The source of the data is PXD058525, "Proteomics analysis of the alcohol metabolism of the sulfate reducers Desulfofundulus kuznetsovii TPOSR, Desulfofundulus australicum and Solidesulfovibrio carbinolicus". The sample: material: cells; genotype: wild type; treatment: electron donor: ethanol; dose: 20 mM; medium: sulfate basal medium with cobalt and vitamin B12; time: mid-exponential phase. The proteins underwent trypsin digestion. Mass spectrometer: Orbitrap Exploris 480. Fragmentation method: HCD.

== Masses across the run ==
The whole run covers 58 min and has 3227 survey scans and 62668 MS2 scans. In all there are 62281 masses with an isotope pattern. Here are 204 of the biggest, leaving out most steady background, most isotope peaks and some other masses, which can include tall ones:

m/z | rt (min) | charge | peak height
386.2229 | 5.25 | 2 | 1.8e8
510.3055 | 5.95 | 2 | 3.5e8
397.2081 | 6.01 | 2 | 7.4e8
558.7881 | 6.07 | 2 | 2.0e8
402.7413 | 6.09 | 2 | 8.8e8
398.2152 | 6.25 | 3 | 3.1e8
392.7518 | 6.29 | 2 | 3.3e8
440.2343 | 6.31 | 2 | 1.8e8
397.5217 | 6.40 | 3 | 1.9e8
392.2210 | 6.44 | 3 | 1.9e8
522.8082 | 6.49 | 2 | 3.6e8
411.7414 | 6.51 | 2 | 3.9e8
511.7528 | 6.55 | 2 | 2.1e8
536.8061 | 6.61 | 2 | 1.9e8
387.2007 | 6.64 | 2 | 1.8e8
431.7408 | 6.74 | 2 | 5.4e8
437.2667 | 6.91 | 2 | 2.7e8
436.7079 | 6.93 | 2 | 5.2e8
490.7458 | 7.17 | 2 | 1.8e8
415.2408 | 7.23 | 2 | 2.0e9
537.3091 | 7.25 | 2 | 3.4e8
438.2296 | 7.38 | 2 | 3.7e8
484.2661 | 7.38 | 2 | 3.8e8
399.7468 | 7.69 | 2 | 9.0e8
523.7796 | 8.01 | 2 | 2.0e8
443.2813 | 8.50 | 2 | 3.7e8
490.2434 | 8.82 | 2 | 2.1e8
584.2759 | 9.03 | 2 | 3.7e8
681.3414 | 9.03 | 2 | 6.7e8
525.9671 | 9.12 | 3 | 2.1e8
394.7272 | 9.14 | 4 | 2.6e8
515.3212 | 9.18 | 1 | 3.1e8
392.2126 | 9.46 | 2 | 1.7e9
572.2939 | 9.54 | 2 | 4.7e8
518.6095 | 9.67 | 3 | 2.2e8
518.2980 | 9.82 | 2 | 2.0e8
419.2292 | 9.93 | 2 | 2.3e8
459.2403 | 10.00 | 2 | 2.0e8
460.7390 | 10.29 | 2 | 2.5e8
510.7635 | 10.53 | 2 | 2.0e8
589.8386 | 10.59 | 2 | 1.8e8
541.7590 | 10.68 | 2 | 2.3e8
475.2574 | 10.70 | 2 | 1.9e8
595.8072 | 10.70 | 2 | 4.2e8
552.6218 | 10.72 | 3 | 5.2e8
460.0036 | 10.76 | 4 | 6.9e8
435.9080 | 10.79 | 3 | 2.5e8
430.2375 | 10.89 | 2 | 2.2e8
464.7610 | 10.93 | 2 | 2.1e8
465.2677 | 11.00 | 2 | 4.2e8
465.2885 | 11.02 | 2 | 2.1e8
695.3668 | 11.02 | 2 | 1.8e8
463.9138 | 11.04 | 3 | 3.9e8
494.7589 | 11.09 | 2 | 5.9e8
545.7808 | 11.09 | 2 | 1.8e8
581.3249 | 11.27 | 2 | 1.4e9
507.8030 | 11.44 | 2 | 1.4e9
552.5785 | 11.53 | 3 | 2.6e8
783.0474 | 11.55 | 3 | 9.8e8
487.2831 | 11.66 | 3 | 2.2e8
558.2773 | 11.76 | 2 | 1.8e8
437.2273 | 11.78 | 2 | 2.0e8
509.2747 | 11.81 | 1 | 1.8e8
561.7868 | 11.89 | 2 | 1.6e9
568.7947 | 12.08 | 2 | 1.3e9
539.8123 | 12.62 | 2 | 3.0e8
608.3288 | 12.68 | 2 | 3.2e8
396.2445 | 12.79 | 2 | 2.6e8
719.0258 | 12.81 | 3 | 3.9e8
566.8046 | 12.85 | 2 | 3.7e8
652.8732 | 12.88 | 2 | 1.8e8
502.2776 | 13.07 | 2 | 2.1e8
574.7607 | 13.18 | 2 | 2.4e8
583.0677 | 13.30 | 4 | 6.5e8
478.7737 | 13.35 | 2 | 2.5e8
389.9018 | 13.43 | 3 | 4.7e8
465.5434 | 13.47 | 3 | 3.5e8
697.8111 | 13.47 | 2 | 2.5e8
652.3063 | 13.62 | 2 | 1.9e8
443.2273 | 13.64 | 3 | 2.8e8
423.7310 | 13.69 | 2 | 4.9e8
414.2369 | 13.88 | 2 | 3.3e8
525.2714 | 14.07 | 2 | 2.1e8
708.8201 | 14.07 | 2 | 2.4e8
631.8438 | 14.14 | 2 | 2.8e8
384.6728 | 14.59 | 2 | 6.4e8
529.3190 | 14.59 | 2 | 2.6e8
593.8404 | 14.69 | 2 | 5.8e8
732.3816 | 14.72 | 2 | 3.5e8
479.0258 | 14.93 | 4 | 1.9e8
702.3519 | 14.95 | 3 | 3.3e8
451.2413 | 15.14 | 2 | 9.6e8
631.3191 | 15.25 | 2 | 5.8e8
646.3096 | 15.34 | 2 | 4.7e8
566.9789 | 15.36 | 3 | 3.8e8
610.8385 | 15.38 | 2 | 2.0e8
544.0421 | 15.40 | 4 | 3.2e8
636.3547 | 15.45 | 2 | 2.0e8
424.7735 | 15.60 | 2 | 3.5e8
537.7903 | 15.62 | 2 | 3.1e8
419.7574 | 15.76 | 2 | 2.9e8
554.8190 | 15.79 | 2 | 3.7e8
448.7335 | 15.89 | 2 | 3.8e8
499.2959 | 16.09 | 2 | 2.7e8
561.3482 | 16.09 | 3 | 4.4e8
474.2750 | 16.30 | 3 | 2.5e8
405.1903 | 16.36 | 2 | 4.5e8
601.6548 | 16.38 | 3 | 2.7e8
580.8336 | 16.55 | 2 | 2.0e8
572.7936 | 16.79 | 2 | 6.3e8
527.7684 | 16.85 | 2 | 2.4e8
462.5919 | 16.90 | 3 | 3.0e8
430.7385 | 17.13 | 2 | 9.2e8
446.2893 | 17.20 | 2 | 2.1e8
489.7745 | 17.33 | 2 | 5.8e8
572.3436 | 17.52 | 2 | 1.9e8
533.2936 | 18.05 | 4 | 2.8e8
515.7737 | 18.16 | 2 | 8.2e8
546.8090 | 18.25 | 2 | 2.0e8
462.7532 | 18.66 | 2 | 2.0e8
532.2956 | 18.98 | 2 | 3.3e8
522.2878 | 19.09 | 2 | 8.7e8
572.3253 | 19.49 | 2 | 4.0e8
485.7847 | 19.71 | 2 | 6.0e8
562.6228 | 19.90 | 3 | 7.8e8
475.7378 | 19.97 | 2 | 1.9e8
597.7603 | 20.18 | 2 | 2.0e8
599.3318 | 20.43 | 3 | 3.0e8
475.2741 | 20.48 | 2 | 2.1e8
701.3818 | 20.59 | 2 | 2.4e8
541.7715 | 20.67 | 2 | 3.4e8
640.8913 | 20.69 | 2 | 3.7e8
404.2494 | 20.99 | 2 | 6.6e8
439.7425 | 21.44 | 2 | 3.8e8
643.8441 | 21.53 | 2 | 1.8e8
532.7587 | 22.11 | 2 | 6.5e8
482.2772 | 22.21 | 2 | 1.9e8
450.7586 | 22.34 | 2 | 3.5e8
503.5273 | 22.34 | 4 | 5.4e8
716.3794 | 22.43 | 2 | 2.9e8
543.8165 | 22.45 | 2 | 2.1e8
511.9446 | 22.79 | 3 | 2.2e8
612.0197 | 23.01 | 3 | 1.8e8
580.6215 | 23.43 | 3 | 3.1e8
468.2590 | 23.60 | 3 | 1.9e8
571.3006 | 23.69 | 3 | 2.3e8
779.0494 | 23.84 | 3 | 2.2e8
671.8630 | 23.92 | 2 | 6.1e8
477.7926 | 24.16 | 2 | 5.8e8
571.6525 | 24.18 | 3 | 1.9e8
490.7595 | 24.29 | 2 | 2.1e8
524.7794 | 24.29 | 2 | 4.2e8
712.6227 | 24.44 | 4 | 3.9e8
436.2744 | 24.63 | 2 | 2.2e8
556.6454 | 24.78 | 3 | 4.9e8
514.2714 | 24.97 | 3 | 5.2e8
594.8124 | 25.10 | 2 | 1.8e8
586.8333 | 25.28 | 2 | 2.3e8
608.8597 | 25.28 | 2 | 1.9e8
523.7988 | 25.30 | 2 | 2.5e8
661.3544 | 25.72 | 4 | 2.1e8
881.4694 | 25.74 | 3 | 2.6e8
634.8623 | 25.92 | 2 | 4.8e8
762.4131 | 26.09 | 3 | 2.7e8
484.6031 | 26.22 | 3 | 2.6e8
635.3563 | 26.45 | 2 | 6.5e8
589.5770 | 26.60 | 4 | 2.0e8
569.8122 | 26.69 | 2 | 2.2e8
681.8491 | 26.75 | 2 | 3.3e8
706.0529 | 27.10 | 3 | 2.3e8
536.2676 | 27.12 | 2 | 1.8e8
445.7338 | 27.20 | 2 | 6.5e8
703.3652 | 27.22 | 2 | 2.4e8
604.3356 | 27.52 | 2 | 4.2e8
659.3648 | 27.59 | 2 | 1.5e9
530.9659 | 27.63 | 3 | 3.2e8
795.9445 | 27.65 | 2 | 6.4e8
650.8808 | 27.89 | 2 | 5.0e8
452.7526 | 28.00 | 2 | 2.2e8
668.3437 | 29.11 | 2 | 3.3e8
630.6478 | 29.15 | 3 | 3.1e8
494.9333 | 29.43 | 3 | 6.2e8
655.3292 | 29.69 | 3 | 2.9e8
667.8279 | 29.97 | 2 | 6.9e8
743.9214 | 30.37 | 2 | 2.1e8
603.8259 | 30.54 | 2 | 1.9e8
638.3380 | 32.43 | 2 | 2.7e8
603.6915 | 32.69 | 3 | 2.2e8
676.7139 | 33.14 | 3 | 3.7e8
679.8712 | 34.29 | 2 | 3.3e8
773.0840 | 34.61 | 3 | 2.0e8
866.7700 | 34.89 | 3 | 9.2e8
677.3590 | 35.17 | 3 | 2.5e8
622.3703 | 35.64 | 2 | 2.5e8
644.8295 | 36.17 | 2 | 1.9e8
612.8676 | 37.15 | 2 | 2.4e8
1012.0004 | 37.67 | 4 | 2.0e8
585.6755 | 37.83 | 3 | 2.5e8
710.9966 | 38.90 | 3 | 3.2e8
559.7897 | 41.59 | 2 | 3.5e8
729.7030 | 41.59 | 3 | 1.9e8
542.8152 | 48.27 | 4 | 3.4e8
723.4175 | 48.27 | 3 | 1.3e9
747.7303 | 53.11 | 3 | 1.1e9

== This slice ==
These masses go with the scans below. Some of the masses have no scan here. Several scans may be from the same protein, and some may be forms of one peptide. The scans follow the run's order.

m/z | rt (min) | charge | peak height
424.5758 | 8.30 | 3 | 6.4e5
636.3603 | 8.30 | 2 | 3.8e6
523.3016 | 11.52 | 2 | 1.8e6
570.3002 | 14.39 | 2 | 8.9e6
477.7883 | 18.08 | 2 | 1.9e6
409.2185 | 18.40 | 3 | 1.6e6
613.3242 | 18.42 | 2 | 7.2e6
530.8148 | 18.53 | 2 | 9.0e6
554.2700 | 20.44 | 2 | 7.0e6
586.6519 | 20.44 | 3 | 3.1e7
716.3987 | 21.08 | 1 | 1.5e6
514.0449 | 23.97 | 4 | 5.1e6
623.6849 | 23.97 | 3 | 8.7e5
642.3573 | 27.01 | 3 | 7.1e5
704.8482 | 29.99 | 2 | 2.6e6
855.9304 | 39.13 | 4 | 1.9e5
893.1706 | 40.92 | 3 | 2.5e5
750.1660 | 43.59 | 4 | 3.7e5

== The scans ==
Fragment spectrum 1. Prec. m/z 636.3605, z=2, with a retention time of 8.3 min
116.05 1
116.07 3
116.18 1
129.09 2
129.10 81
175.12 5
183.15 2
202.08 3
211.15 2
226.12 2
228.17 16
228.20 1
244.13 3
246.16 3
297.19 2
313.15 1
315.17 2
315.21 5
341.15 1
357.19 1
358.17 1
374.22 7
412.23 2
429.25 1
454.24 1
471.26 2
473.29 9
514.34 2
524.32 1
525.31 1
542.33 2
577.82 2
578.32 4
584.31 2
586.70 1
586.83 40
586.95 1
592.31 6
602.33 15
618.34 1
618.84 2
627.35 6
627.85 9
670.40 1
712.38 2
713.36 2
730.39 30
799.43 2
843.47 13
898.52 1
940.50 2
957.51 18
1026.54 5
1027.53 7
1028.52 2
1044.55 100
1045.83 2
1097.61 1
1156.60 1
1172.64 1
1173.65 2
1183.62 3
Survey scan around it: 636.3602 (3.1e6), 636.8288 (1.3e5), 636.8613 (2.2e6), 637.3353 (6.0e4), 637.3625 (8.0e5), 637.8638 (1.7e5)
Interpretation: VKSNLQEVQAR (0.99)
Fragment assignments:
175.12: y1
246.16: y2
374.22: y3
473.29: y4
602.33: y5
730.39: y6
843.47: y7
957.51: y8
1044.55: y9
1172.64: y10
586.83: y10++
228.17: b2
315.21: b3
429.25: b4
542.33: b5
670.40: b6
799.43: b7
1097.61: b10
357.19: y3-NH3
712.38: y6-H2O
713.36: y6-NH3
940.50: y8-NH3
1026.54: y9-H2O
1027.53: y9-NH3
577.82: y10-H2O++
578.32: y10-NH3++
211.15: b2-NH3
297.19: b3-H2O
412.23: b4-NH3
524.32: b5-H2O
525.31: b5-NH3
514.34: a5
627.35: prec-H2O++
627.85: prec-NH3++
202.08: int. SN
315.17: int. SNL
1173.65: y10 iso1

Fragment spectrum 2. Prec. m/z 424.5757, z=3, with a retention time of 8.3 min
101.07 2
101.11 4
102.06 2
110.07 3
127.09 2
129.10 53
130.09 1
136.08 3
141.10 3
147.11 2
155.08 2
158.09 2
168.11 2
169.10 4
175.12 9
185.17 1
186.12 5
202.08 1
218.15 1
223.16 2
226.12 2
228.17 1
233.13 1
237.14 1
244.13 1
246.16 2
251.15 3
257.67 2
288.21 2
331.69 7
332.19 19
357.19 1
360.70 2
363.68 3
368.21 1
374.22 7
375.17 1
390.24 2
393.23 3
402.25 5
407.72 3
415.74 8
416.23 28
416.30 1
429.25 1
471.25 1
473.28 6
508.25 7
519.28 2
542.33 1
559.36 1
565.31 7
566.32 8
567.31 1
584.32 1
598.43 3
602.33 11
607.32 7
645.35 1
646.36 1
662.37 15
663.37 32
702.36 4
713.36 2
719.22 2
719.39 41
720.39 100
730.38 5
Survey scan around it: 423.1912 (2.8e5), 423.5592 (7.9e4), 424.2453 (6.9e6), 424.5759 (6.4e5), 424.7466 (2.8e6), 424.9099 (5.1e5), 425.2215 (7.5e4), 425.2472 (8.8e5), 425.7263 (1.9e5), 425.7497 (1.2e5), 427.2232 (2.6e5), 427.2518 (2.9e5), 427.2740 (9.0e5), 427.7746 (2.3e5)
The same neutral mass as scan 1, in a different charge state and at about the same time. Shared peaks include that scan's b4, b5, y1, y2, y3, y4, y5 and y6.
Interpretation: VKSNLQEVQAR (0.90)
Fragment assignments:
175.12: y1
246.16: y2
374.22: y3
473.28: y4
602.33: y5
730.38: y6
228.17: b2
429.25: b4
542.33: b5
158.09: y1-NH3
357.19: y3-NH3
584.32: y5-H2O
713.36: y6-NH3
101.07: imm Q
101.11: imm K
102.06: imm E
Probably co-isolated: KGPYNLR/2 at m/z 424.25, with b2 186.12, y2 288.21, y3 402.25, y4 565.31, y5 662.37, y6 719.39

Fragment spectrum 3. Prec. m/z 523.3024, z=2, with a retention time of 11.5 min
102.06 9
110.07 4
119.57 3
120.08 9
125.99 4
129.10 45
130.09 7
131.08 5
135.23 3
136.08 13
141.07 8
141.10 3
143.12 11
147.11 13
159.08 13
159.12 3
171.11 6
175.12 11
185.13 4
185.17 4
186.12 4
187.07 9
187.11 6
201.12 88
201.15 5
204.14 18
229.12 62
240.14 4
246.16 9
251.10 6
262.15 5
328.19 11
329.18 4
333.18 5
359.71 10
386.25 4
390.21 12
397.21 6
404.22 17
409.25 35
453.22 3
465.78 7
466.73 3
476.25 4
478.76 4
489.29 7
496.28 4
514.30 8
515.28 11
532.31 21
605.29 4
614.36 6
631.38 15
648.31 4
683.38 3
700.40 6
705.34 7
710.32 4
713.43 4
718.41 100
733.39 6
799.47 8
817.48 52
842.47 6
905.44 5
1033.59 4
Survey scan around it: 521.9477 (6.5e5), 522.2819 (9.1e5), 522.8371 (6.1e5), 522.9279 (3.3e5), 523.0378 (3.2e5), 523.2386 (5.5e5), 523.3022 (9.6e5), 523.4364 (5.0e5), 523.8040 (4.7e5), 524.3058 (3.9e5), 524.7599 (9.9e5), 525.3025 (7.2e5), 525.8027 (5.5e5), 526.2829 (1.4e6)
Interpretation: DLVSVKAEGK (0.99)
Fragment assignments:
147.11: y1
204.14: y2
333.18: y3
404.22: y4
532.31: y5
631.38: y6
718.41: y7
359.71: y7++
817.48: y8
409.25: y8++
465.78: y9++
229.12: b2
328.19: b3
713.43: b7
842.47: b8
129.10: y1-H2O
130.09: y1-NH3
186.12: y2-H2O
187.11: y2-NH3
515.28: y5-NH3
614.36: y6-NH3
700.40: y7-H2O
799.47: y8-H2O
397.21: b4-H2O
496.28: b5-H2O
201.12: a2
159.08: int. EG-CO
187.07: int. EG
329.18: int. KAE
102.06: imm E

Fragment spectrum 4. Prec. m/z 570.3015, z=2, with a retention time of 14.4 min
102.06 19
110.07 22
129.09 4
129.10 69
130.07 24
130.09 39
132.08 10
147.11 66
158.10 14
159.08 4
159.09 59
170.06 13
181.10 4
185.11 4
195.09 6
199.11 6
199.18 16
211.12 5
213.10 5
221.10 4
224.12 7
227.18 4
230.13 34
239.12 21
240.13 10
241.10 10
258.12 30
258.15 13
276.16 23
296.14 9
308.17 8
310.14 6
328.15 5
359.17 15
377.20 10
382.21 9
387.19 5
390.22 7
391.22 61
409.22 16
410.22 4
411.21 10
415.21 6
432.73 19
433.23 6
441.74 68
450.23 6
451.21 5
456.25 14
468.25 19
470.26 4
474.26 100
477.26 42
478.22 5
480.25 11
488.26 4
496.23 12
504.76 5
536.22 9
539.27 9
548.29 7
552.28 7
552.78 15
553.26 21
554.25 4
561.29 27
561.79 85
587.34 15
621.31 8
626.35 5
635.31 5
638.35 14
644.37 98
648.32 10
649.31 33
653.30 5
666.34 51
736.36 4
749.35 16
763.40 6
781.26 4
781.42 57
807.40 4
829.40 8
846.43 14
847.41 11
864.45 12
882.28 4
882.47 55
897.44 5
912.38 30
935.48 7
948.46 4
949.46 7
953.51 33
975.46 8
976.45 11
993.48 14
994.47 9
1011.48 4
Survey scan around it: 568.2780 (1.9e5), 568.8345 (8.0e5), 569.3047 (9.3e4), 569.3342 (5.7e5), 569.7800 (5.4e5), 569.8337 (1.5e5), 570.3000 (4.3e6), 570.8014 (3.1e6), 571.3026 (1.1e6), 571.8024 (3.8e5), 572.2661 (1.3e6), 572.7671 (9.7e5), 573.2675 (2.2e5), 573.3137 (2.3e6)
Interpretation: WATHGLPTEK (0.99)
Fragment assignments:
147.11: y1
276.16: y2
377.20: y3
474.26: y4
587.34: y5
644.37: y6
781.42: y7
391.22: y7++
882.47: y8
441.74: y8++
953.51: y9
477.26: y9++
359.17: b3
496.23: b4
553.26: b5
666.34: b6
763.40: b7
864.45: b8
993.48: b9
129.10: y1-H2O
130.09: y1-NH3
258.15: y2-H2O
456.25: y4-H2O
626.35: y6-H2O
382.21: y7-H2O++
432.73: y8-H2O++
433.23: y8-NH3++
478.22: b4-H2O
846.43: b8-H2O
230.13: a2
638.35: a6
561.29: prec-H2O++
561.79: prec-NH3++
181.10: int. PT-H2O
195.09: int. HG
199.11: int. PT
211.12: int. TH-CO
221.10: int. TH-H2O
239.12: int. TH
296.14: int. THG
308.17: int. HGL
328.15: int. PTE
409.22: int. THGL
102.06: imm E
110.07: imm H
159.09: imm W

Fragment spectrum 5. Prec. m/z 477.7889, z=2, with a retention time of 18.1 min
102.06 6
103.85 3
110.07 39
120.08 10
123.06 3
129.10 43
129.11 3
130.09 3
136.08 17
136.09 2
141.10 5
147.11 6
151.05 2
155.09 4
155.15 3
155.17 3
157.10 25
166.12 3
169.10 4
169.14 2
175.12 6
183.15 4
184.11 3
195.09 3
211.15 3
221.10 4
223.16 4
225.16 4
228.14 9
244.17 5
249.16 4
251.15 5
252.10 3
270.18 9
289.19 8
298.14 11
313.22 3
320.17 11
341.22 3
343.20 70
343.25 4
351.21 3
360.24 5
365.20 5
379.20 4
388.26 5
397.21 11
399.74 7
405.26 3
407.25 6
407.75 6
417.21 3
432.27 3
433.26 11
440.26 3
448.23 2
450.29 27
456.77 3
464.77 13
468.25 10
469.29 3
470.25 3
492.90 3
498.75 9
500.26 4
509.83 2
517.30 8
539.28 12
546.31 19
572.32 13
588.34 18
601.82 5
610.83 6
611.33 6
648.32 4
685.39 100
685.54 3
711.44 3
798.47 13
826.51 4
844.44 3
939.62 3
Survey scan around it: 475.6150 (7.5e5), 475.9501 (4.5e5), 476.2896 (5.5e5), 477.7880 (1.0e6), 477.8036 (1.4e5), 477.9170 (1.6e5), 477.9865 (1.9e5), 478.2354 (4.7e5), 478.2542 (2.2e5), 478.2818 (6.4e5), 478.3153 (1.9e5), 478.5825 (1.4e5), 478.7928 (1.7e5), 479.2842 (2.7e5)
Interpretation: GVLPAEVAAK (0.99)
Fragment assignments:
147.11: y1
289.19: y3
388.26: y4
517.30: y5
588.34: y6
685.39: y7
343.20: y7++
798.47: y8
399.74: y8++
157.10: b2
270.18: b3
130.09: y1-NH3
129.10: a2
141.10: int. PA-CO
169.10: int. PA
183.15: int. LP-CO
211.15: int. LP
298.14: int. PAE
397.21: int. PAEV
468.25: int. PAEVA
102.06: imm E

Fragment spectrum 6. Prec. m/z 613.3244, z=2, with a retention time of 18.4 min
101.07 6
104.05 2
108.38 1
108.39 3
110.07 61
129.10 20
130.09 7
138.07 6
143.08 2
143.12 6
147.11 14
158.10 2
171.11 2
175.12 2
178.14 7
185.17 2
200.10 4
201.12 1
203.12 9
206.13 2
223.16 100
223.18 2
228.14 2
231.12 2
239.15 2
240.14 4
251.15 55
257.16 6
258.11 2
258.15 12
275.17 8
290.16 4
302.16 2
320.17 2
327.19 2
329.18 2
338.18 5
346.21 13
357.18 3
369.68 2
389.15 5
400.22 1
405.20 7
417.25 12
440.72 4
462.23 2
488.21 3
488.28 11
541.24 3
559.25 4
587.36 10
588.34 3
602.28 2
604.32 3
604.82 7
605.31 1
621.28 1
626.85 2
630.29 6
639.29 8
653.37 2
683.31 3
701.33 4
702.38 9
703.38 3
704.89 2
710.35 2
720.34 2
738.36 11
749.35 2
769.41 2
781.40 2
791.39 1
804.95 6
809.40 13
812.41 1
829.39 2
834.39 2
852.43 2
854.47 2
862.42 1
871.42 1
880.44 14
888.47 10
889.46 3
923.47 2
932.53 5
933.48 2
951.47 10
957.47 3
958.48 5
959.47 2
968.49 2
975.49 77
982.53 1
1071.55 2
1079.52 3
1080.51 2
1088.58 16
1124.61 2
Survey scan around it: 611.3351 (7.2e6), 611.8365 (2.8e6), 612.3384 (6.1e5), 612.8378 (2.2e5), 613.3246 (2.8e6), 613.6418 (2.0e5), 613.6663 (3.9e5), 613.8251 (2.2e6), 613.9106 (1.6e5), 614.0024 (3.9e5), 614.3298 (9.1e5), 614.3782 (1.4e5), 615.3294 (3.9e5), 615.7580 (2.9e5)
Interpretation: HISWDVAAAQK (0.99)
Fragment assignments:
147.11: y1
275.17: y2
346.21: y3
417.25: y4
488.28: y5
587.36: y6
702.38: y7
888.47: y8
975.49: y9
1088.58: y10
251.15: b2
338.18: b3
639.29: b5
738.36: b6
369.68: b6++
809.40: b7
405.20: b7++
880.44: b8
440.72: b8++
951.47: b9
129.10: y1-H2O
130.09: y1-NH3
257.16: y2-H2O
258.15: y2-NH3
329.18: y3-NH3
400.22: y4-NH3
958.48: y9-NH3
1071.55: y10-NH3
320.17: b3-H2O
621.28: b5-H2O
791.39: b7-H2O
223.16: a2
781.40: a7
604.32: prec-H2O++
143.08: int. AA
143.12: int. VA-CO
171.11: int. VA
200.10: int. AQ
201.12: int. IS
357.18: int. DVAA
389.15: int. SWD
101.07: imm Q
110.07: imm H

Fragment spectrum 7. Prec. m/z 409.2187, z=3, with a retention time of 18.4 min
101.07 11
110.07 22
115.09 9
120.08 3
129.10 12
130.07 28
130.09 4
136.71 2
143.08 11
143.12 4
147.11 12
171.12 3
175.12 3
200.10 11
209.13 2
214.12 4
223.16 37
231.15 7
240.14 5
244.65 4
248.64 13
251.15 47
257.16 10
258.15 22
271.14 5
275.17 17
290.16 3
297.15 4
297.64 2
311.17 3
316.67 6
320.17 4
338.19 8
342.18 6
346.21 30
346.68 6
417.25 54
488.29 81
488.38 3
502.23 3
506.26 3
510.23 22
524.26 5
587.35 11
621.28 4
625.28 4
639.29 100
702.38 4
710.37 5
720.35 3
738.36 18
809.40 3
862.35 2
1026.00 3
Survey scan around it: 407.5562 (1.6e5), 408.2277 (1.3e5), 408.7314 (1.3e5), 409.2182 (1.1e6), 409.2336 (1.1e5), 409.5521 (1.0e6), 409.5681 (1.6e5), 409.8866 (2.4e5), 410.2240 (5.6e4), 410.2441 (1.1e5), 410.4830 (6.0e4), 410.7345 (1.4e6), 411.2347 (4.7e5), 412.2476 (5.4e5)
The same neutral mass as scan 6, in a different charge state and at about the same time. Recurring here: that scan's b7, y1, y2, y3, y4, y5, y6 and y7.
Interpretation: HISWDVAAAQK (0.99)
Fragment assignments:
147.11: y1
275.17: y2
346.21: y3
417.25: y4
209.13: y4++
488.29: y5
244.65: y5++
587.35: y6
702.38: y7
251.15: b2
338.19: b3
524.26: b4
639.29: b5
738.36: b6
809.40: b7
129.10: y1-H2O
130.09: y1-NH3
257.16: y2-H2O
258.15: y2-NH3
320.17: b3-H2O
621.28: b5-H2O
720.35: b6-H2O
223.16: a2
710.37: a6
115.09: int. AA-CO
143.08: int. AA
143.12: int. VA-CO
171.12: int. VA
200.10: int. AQ
214.12: int. AAA
271.14: int. AAQ
342.18: int. AAAQ
502.23: int. ISWD
101.07: imm Q
110.07: imm H

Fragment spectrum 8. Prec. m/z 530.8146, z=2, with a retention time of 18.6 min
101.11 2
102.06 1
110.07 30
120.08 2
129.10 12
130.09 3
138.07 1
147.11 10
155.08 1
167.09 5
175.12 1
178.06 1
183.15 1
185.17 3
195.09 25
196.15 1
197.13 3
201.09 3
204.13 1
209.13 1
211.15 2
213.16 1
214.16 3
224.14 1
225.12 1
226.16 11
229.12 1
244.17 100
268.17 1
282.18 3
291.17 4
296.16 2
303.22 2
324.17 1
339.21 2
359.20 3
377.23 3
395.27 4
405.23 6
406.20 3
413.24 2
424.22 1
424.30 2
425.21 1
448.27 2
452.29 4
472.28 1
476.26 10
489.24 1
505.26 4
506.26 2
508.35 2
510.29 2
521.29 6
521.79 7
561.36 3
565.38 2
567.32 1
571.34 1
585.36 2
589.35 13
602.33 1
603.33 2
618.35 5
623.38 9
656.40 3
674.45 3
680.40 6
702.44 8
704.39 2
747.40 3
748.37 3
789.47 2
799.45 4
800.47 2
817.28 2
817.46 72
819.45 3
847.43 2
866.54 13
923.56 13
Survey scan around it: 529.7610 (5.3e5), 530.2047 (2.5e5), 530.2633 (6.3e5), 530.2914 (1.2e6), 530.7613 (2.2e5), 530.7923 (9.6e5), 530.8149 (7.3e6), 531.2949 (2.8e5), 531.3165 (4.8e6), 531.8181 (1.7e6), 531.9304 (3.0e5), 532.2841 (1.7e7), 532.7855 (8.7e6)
Interpretation: HGPIALIDPK (0.99)
Fragment assignments:
147.11: y1
244.17: y2
359.20: y3
472.28: y4
585.36: y5
656.40: y6
866.54: y8
923.56: y9
195.09: b2
405.23: b4
476.26: b5
589.35: b6
702.44: b7
817.46: b8
129.10: y1-H2O
130.09: y1-NH3
226.16: y2-H2O
571.34: b6-H2O
799.45: b8-H2O
167.09: a2
377.23: a4
448.27: a5
561.36: a6
789.47: a8
155.08: int. GP
183.15: int. PI-CO
211.15: int. PI
229.12: int. ID
268.17: int. GPI
282.18: int. PIA
339.21: int. GPIA
395.27: int. PIAL
413.24: int. ALID
508.35: int. PIALI
623.38: int. PIALID
101.11: imm K
110.07: imm H
Probably co-isolated: QLAELVDSGK/2 at m/z 530.29, with y2 204.13, y3 291.17, y4 406.20, y5 505.26, y6 618.35, y7 747.40

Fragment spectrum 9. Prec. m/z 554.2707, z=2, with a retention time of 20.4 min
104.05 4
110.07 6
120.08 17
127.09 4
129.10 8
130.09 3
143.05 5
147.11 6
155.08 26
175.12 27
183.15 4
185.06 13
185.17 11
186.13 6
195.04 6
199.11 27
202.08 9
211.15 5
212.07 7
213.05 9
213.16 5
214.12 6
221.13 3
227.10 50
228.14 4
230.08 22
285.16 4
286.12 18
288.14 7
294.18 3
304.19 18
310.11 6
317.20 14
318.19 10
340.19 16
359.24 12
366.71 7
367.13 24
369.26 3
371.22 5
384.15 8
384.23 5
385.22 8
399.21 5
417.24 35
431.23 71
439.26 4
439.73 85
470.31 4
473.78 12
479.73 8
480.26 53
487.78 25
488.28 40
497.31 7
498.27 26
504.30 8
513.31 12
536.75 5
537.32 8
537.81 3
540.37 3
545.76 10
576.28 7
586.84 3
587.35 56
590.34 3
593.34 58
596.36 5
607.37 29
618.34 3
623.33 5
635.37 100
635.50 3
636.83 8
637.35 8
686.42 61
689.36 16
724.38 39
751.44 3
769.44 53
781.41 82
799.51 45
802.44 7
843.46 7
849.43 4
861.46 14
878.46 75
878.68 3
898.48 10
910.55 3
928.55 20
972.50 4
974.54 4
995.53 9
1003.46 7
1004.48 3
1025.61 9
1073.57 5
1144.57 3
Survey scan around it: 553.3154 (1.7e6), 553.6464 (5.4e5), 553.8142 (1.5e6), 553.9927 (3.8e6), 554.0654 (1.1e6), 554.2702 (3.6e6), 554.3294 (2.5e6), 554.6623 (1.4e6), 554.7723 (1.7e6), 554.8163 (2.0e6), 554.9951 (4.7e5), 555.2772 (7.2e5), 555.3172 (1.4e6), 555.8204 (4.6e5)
Interpretation: DNPGMLYAAR (0.99)
Fragment assignments:
175.12: y1
317.20: y3
480.26: y4
593.34: y5
724.38: y6
781.41: y7
878.46: y8
439.73: y8++
230.08: b2
384.15: b4
212.07: b2-H2O
213.05: b2-NH3
310.11: b3-NH3
367.13: b4-NH3
202.08: a2
545.76: prec-NH3++
286.12: int. PGM
104.05: imm M
Probably co-isolated: VLREHPEIVVEAIR/3 at m/z 553.99, with b2 213.16, y3 359.24, b3 369.26, y4 488.28, y5 587.35, b5 635.37, y6 686.42, y7 799.51, b7 861.46, y8 928.55, b8 974.54, y9 1025.61

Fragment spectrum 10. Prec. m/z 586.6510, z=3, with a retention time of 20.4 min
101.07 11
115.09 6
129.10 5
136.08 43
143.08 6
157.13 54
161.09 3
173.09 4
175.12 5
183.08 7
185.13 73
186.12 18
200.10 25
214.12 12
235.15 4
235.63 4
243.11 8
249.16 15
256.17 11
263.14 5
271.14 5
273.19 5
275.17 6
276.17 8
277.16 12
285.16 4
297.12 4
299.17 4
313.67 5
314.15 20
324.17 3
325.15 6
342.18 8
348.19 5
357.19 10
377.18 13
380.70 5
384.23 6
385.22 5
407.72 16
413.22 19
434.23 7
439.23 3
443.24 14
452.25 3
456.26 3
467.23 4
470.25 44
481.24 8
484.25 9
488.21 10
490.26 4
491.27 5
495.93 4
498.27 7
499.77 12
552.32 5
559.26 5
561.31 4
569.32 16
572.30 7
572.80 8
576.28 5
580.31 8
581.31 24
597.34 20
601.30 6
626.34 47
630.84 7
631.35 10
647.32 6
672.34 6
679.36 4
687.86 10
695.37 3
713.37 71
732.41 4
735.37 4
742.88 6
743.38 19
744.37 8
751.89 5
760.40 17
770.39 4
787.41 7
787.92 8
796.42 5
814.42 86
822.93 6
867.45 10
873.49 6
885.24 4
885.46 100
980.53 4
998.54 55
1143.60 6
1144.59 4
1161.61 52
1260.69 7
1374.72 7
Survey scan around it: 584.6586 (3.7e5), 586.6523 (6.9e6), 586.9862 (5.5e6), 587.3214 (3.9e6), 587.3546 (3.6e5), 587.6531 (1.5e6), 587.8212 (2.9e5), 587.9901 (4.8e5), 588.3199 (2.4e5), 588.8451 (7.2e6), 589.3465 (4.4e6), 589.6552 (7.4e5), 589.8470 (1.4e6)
Interpretation: LAAQNVYLATSGVGHTR (0.99)
Fragment assignments:
175.12: y1
276.17: y2
470.25: y4
235.63: y4++
569.32: y5
285.16: y5++
626.34: y6
313.67: y6++
713.37: y7
357.19: y7++
814.42: y8
407.72: y8++
885.46: y9
443.24: y9++
998.54: y10
499.77: y10++
1161.61: y11
581.31: y11++
1260.69: y12
630.84: y12++
1374.72: y13
687.86: y13++
751.89: y14++
787.41: y15++
822.93: y16++
185.13: b2
256.17: b3
384.23: b4
498.27: b5
597.34: b6
760.40: b7
873.49: b8
796.42: y8-H2O
867.45: y9-H2O
434.23: y9-H2O++
980.53: y10-H2O
1143.60: y11-H2O
1144.59: y11-NH3
572.30: y11-H2O++
742.88: y14-H2O++
481.24: b5-NH3
580.31: b6-NH3
743.38: b7-NH3
157.13: a2
732.41: a7
115.09: int. AA-CO
143.08: int. AA
173.09: int. AT
186.12: int. NV-CO
200.10: int. AQ
214.12: int. NV
235.15: int. VY-CO
243.11: int. QN
249.16: int. YL-CO
263.14: int. VY
271.14: int. AAQ
277.16: int. YL
314.15: int. AQN
342.18: int. QNV
348.19: int. YLA
377.18: int. NVY
101.07: imm Q
136.08: imm Y
572.80: y11-H2O++ iso1
787.92: y15++ iso1

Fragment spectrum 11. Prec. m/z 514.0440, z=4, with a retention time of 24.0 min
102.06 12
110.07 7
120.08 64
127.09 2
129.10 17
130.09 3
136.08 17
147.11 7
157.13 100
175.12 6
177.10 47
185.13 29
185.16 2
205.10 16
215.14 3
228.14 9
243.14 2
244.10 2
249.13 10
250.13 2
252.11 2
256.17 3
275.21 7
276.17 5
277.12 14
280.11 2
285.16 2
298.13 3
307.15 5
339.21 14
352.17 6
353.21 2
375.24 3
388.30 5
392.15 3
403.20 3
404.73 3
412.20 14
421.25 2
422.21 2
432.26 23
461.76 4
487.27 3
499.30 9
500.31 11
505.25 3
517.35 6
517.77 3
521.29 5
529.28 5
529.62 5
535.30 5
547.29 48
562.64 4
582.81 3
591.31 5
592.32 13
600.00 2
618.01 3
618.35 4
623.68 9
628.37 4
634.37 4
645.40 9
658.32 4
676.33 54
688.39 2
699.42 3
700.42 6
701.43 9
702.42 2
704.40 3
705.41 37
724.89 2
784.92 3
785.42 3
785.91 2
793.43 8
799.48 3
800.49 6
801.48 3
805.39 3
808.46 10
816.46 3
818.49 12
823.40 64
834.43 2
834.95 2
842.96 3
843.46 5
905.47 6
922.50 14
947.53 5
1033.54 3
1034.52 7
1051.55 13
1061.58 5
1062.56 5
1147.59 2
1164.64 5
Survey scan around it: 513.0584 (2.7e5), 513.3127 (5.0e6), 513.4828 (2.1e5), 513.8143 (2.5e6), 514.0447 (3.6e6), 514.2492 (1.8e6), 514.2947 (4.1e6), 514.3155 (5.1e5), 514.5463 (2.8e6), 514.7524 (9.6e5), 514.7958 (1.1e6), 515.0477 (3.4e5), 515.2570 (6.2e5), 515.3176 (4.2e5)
Interpretation: AIALVHNGIIENYQEIKK (0.99)
Fragment assignments:
147.11: y1
275.21: y2
388.30: y3
517.35: y4
645.40: y5
808.46: y6
404.73: y6++
922.50: y7
461.76: y7++
1051.55: y8
1164.64: y9
582.81: y9++
724.89: y12++
793.43: y13++
529.28: y13+++
842.96: y14++
600.00: y15+++
623.68: y16+++
185.13: b2
256.17: b3
129.10: y1-H2O
130.09: y1-NH3
500.31: y4-NH3
628.37: y5-NH3
905.47: y7-NH3
1033.54: y8-H2O
1034.52: y8-NH3
517.77: y8-NH3++
1147.59: y9-NH3
784.92: y13-NH3++
834.43: y14-NH3++
701.43: b7-H2O
157.13: a2
285.16: int. NGI
422.21: int. HNGI
102.06: imm E
110.07: imm H
136.08: imm Y
529.62: y13+++ iso1
785.42: y13-NH3++ iso1
843.46: y14++ iso1
Probably co-isolated: GFFEDGVTR/2 at m/z 514.25, with y1 175.12, b2 205.10, y2 276.17, b3 352.17, y3 375.24, y4 432.26, y5 547.29, y6 676.33, y7 823.40

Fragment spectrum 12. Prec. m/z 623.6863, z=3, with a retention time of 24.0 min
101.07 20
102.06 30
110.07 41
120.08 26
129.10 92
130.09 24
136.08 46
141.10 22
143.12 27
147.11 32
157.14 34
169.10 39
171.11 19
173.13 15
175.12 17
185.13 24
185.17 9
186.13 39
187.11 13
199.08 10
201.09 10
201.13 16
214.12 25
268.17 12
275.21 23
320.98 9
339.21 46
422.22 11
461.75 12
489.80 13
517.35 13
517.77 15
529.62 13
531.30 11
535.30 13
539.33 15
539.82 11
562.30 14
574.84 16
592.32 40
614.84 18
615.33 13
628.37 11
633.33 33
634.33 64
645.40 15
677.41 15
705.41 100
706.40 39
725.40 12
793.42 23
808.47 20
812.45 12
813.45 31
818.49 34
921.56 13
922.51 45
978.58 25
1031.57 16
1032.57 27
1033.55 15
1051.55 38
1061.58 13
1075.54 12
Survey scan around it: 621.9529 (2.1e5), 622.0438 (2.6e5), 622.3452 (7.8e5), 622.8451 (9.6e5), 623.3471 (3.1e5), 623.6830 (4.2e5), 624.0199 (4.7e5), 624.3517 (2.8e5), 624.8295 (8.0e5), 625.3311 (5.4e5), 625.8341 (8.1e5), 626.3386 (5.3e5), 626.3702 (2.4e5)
Compared with scan 11, this peptide measures about 184.11 Da lighter. The two peak together, so the shorter may have broken off the longer in the ion source. The peaks in common include scan 11's y1, y2, y5, y6, y7, y7++, y8 and y13++.
Interpretation: ALVHNGIIENYQEIKK (0.99)
Fragment assignments:
147.11: y1
275.21: y2
645.40: y5
808.47: y6
922.51: y7
461.75: y7++
1051.55: y8
793.42: y13++
185.13: b2
535.30: b5
592.32: b6
705.41: b7
818.49: b8
1061.58: b10
531.30: b10++
129.10: y1-H2O
130.09: y1-NH3
628.37: y5-NH3
1033.55: y8-H2O
517.77: y8-NH3++
157.14: a2
677.41: a7
143.12: int. GI-CO
171.11: int. GI
422.22: int. HNGI
101.07: imm Q
102.06: imm E
110.07: imm H
136.08: imm Y

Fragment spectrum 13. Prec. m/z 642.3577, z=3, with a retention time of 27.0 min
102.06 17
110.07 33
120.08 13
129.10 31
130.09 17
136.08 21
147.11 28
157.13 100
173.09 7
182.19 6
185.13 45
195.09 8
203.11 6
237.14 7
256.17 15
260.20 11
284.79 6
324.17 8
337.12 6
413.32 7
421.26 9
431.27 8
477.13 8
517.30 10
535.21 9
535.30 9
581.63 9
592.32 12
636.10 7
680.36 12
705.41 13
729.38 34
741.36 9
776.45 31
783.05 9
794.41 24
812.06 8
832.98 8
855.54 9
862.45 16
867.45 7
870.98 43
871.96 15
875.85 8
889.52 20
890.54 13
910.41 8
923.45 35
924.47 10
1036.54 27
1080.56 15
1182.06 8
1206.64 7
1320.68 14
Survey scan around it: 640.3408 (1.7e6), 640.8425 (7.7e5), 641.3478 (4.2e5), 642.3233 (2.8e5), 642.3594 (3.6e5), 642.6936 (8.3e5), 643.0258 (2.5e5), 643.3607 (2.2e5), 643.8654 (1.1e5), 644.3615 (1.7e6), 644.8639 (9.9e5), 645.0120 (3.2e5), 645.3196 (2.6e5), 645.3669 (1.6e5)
Relative to scan 11, the neutral mass is about 128.10 Da lighter. Recurring here: scan 11's b2, b3 and y1. Moved by the same mass: that scan's y3 to 260.20 (y2 here), y5 to 517.30 (y4 here), y6 to 680.36 (y5 here), y7 to 794.41 (y6 here), y8 to 923.45 (y7 here).
Interpretation: AIALVHNGIIENYQEIK (0.99)
Fragment assignments:
147.11: y1
260.20: y2
517.30: y4
680.36: y5
794.41: y6
923.45: y7
1036.54: y8
1206.64: y10
1320.68: y11
729.38: y12++
870.98: y15++
185.13: b2
256.17: b3
776.45: b8
889.52: b9
129.10: y1-H2O
130.09: y1-NH3
862.45: y15-NH3++
157.13: a2
237.14: int. VH
421.26: int. ALVH
102.06: imm E
110.07: imm H
136.08: imm Y

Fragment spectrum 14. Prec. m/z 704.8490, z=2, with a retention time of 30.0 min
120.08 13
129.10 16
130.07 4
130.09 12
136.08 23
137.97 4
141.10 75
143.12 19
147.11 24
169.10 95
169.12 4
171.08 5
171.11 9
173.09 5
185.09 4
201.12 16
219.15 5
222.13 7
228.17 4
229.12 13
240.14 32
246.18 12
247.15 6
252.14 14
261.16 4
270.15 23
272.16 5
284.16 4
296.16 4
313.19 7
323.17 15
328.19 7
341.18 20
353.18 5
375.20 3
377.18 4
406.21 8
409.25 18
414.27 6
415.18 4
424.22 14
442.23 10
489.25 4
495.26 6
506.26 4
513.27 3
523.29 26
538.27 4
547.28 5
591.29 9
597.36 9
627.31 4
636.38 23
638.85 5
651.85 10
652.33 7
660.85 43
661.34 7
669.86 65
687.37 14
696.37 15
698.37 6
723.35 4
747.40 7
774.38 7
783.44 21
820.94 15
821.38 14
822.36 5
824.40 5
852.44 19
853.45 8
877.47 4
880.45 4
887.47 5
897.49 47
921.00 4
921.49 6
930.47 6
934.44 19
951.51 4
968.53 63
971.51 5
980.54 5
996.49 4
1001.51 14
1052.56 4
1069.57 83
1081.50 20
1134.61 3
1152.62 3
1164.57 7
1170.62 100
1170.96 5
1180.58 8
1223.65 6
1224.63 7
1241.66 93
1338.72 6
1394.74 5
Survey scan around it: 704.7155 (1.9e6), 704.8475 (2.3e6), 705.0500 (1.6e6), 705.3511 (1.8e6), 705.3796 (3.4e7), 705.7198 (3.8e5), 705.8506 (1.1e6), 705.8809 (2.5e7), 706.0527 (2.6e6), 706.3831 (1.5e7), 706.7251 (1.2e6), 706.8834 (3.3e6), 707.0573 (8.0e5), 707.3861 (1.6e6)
Interpretation: EVVFLDDGEMVR (0.85)
Fragment assignments:
591.29: y5
934.44: y8
1081.50: y9
1180.58: y10
229.12: b2
328.19: b3
201.12: a2
120.08: imm F
Probably co-isolated: APATTANFLNYVK/2 at m/z 705.38, with y1 147.11, b2 169.10, b3 240.14, y2 246.18, b4 341.18, y3 409.25, b5 442.23, b6 513.27, y4 523.29, y5 636.38, b8 774.38, y6 783.44, b9 887.47, y7 897.49, y8 968.53, b10 1001.51, y9 1069.57, y10 1170.62, y11 1241.66, y12 1338.72

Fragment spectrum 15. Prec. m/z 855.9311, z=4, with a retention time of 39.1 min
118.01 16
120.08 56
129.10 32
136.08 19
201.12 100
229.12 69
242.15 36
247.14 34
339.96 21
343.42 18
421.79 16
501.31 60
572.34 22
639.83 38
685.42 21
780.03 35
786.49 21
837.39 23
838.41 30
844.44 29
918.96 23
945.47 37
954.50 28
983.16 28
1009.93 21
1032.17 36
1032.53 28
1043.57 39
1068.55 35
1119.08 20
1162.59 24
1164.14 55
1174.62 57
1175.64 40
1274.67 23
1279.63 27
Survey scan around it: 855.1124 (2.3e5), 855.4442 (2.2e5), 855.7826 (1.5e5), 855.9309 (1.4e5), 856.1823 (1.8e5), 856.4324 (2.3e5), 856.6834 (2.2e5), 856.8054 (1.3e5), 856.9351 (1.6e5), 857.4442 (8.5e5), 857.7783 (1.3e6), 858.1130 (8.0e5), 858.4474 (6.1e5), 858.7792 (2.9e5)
Interpretation: EVVFLDDGEMVRIDAGSWQVMDAATLAPKEK (0.60)
Fragment assignments:
501.31: y4
572.34: y5
685.42: y6
786.49: y7
1043.57: y10
1174.62: y11
229.12: b2
129.10: y1-H2O
242.15: y4-H2O++
201.12: a2
120.08: imm F

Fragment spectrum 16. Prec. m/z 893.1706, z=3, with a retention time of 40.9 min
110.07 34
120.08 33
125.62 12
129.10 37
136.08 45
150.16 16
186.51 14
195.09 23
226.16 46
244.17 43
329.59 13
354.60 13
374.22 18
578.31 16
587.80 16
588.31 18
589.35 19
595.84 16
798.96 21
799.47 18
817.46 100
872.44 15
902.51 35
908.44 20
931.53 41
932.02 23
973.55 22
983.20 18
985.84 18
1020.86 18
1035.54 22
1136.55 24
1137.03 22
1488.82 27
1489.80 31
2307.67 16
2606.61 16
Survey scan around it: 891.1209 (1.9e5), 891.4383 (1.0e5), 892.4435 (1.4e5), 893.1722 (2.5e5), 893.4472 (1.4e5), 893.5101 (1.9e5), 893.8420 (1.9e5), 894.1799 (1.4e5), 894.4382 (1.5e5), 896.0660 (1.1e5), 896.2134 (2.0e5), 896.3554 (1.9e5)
Compared with scan 8, this peptide measures about 1616.88 Da heavier. Recurring here: that scan's b2, b6, b8 and y2.
Interpretation: HGPIALIDPKFPSFALAPVDALYPK (0.90)
Fragment assignments:
244.17: y2
902.51: y8
973.55: y9
1488.82: y14
195.09: b2
589.35: b6
817.46: b8
129.10: y1-H2O
226.16: y2-H2O
1035.54: b20-NH3++
110.07: imm H
120.08: imm F
136.08: imm Y

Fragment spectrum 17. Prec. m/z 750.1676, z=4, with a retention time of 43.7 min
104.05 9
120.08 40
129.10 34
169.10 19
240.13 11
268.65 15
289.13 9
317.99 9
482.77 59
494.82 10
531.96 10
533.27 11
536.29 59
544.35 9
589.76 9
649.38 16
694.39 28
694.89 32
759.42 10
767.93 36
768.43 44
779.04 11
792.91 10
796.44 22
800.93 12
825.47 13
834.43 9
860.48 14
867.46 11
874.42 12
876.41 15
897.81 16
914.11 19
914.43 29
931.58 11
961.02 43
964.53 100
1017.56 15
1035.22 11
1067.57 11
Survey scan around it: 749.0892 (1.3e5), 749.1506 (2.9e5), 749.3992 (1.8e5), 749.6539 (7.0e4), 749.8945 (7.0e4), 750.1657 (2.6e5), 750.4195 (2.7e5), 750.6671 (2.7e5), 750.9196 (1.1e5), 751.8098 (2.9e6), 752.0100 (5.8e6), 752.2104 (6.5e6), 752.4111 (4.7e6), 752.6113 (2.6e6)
Interpretation: KHSPLVLGVGVGENFLASDIPAFLPYTR (0.90)
Fragment assignments:
536.29: y4
268.65: y4++
649.38: y5
796.44: y6
867.46: y7
964.53: y8
482.77: y8++
931.58: b9
694.39: b14++
767.93: b15++
961.02: b19++
1017.56: b20++
759.42: b15-NH3++
169.10: int. PA
120.08: imm F
694.89: b14++ iso1
768.43: b15++ iso1

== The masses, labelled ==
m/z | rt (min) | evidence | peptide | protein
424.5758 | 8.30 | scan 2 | VKSNLQEVQAR | glmS
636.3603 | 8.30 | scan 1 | VKSNLQEVQAR | glmS
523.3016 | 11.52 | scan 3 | DLVSVKAEGK | glmS
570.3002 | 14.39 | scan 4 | WATHGLPTEK | glmS
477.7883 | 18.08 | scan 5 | GVLPAEVAAK | glmS
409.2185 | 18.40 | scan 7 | HISWDVAAAQK | glmS
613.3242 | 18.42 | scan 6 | HISWDVAAAQK | glmS
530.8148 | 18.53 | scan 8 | HGPIALIDPK | glmS
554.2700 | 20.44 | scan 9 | DNPGMLYAAR | glmS
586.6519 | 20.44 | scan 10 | LAAQNVYLATSGVGHTR | glmS
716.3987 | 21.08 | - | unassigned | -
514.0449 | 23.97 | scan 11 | AIALVHNGIIENYQEIKK | glmS
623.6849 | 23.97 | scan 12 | ALVHNGIIENYQEIKK | glmS
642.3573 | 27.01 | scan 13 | AIALVHNGIIENYQEIK | glmS
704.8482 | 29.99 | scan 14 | EVVFLDDGEMVR | glmS
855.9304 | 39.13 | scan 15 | EVVFLDDGEMVRIDAGSWQVMDAATLAPKEK (uncertain) | glmS, if the peptide is right
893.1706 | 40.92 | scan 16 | HGPIALIDPKFPSFALAPVDALYPK | glmS
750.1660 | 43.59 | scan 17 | KHSPLVLGVGVGENFLASDIPAFLPYTR | glmS

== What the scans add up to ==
- Scans 1, 2, 3, 4, 5, 6, 7, 8, 9, 10, 11, 12, 13, 14, 16 and 17: 14 peptides of Glutamine--fructose-6-phosphate aminotransferase [isomerizing] (glmS, A0A4P6HLN2, Solidesulfovibrio carbinolicus). These scans cover residues 41-50, 58-84, 95-112, 167-216, 239-249, 424-433 and 506-541 of its 607 residues. Scan 15 may belong here too.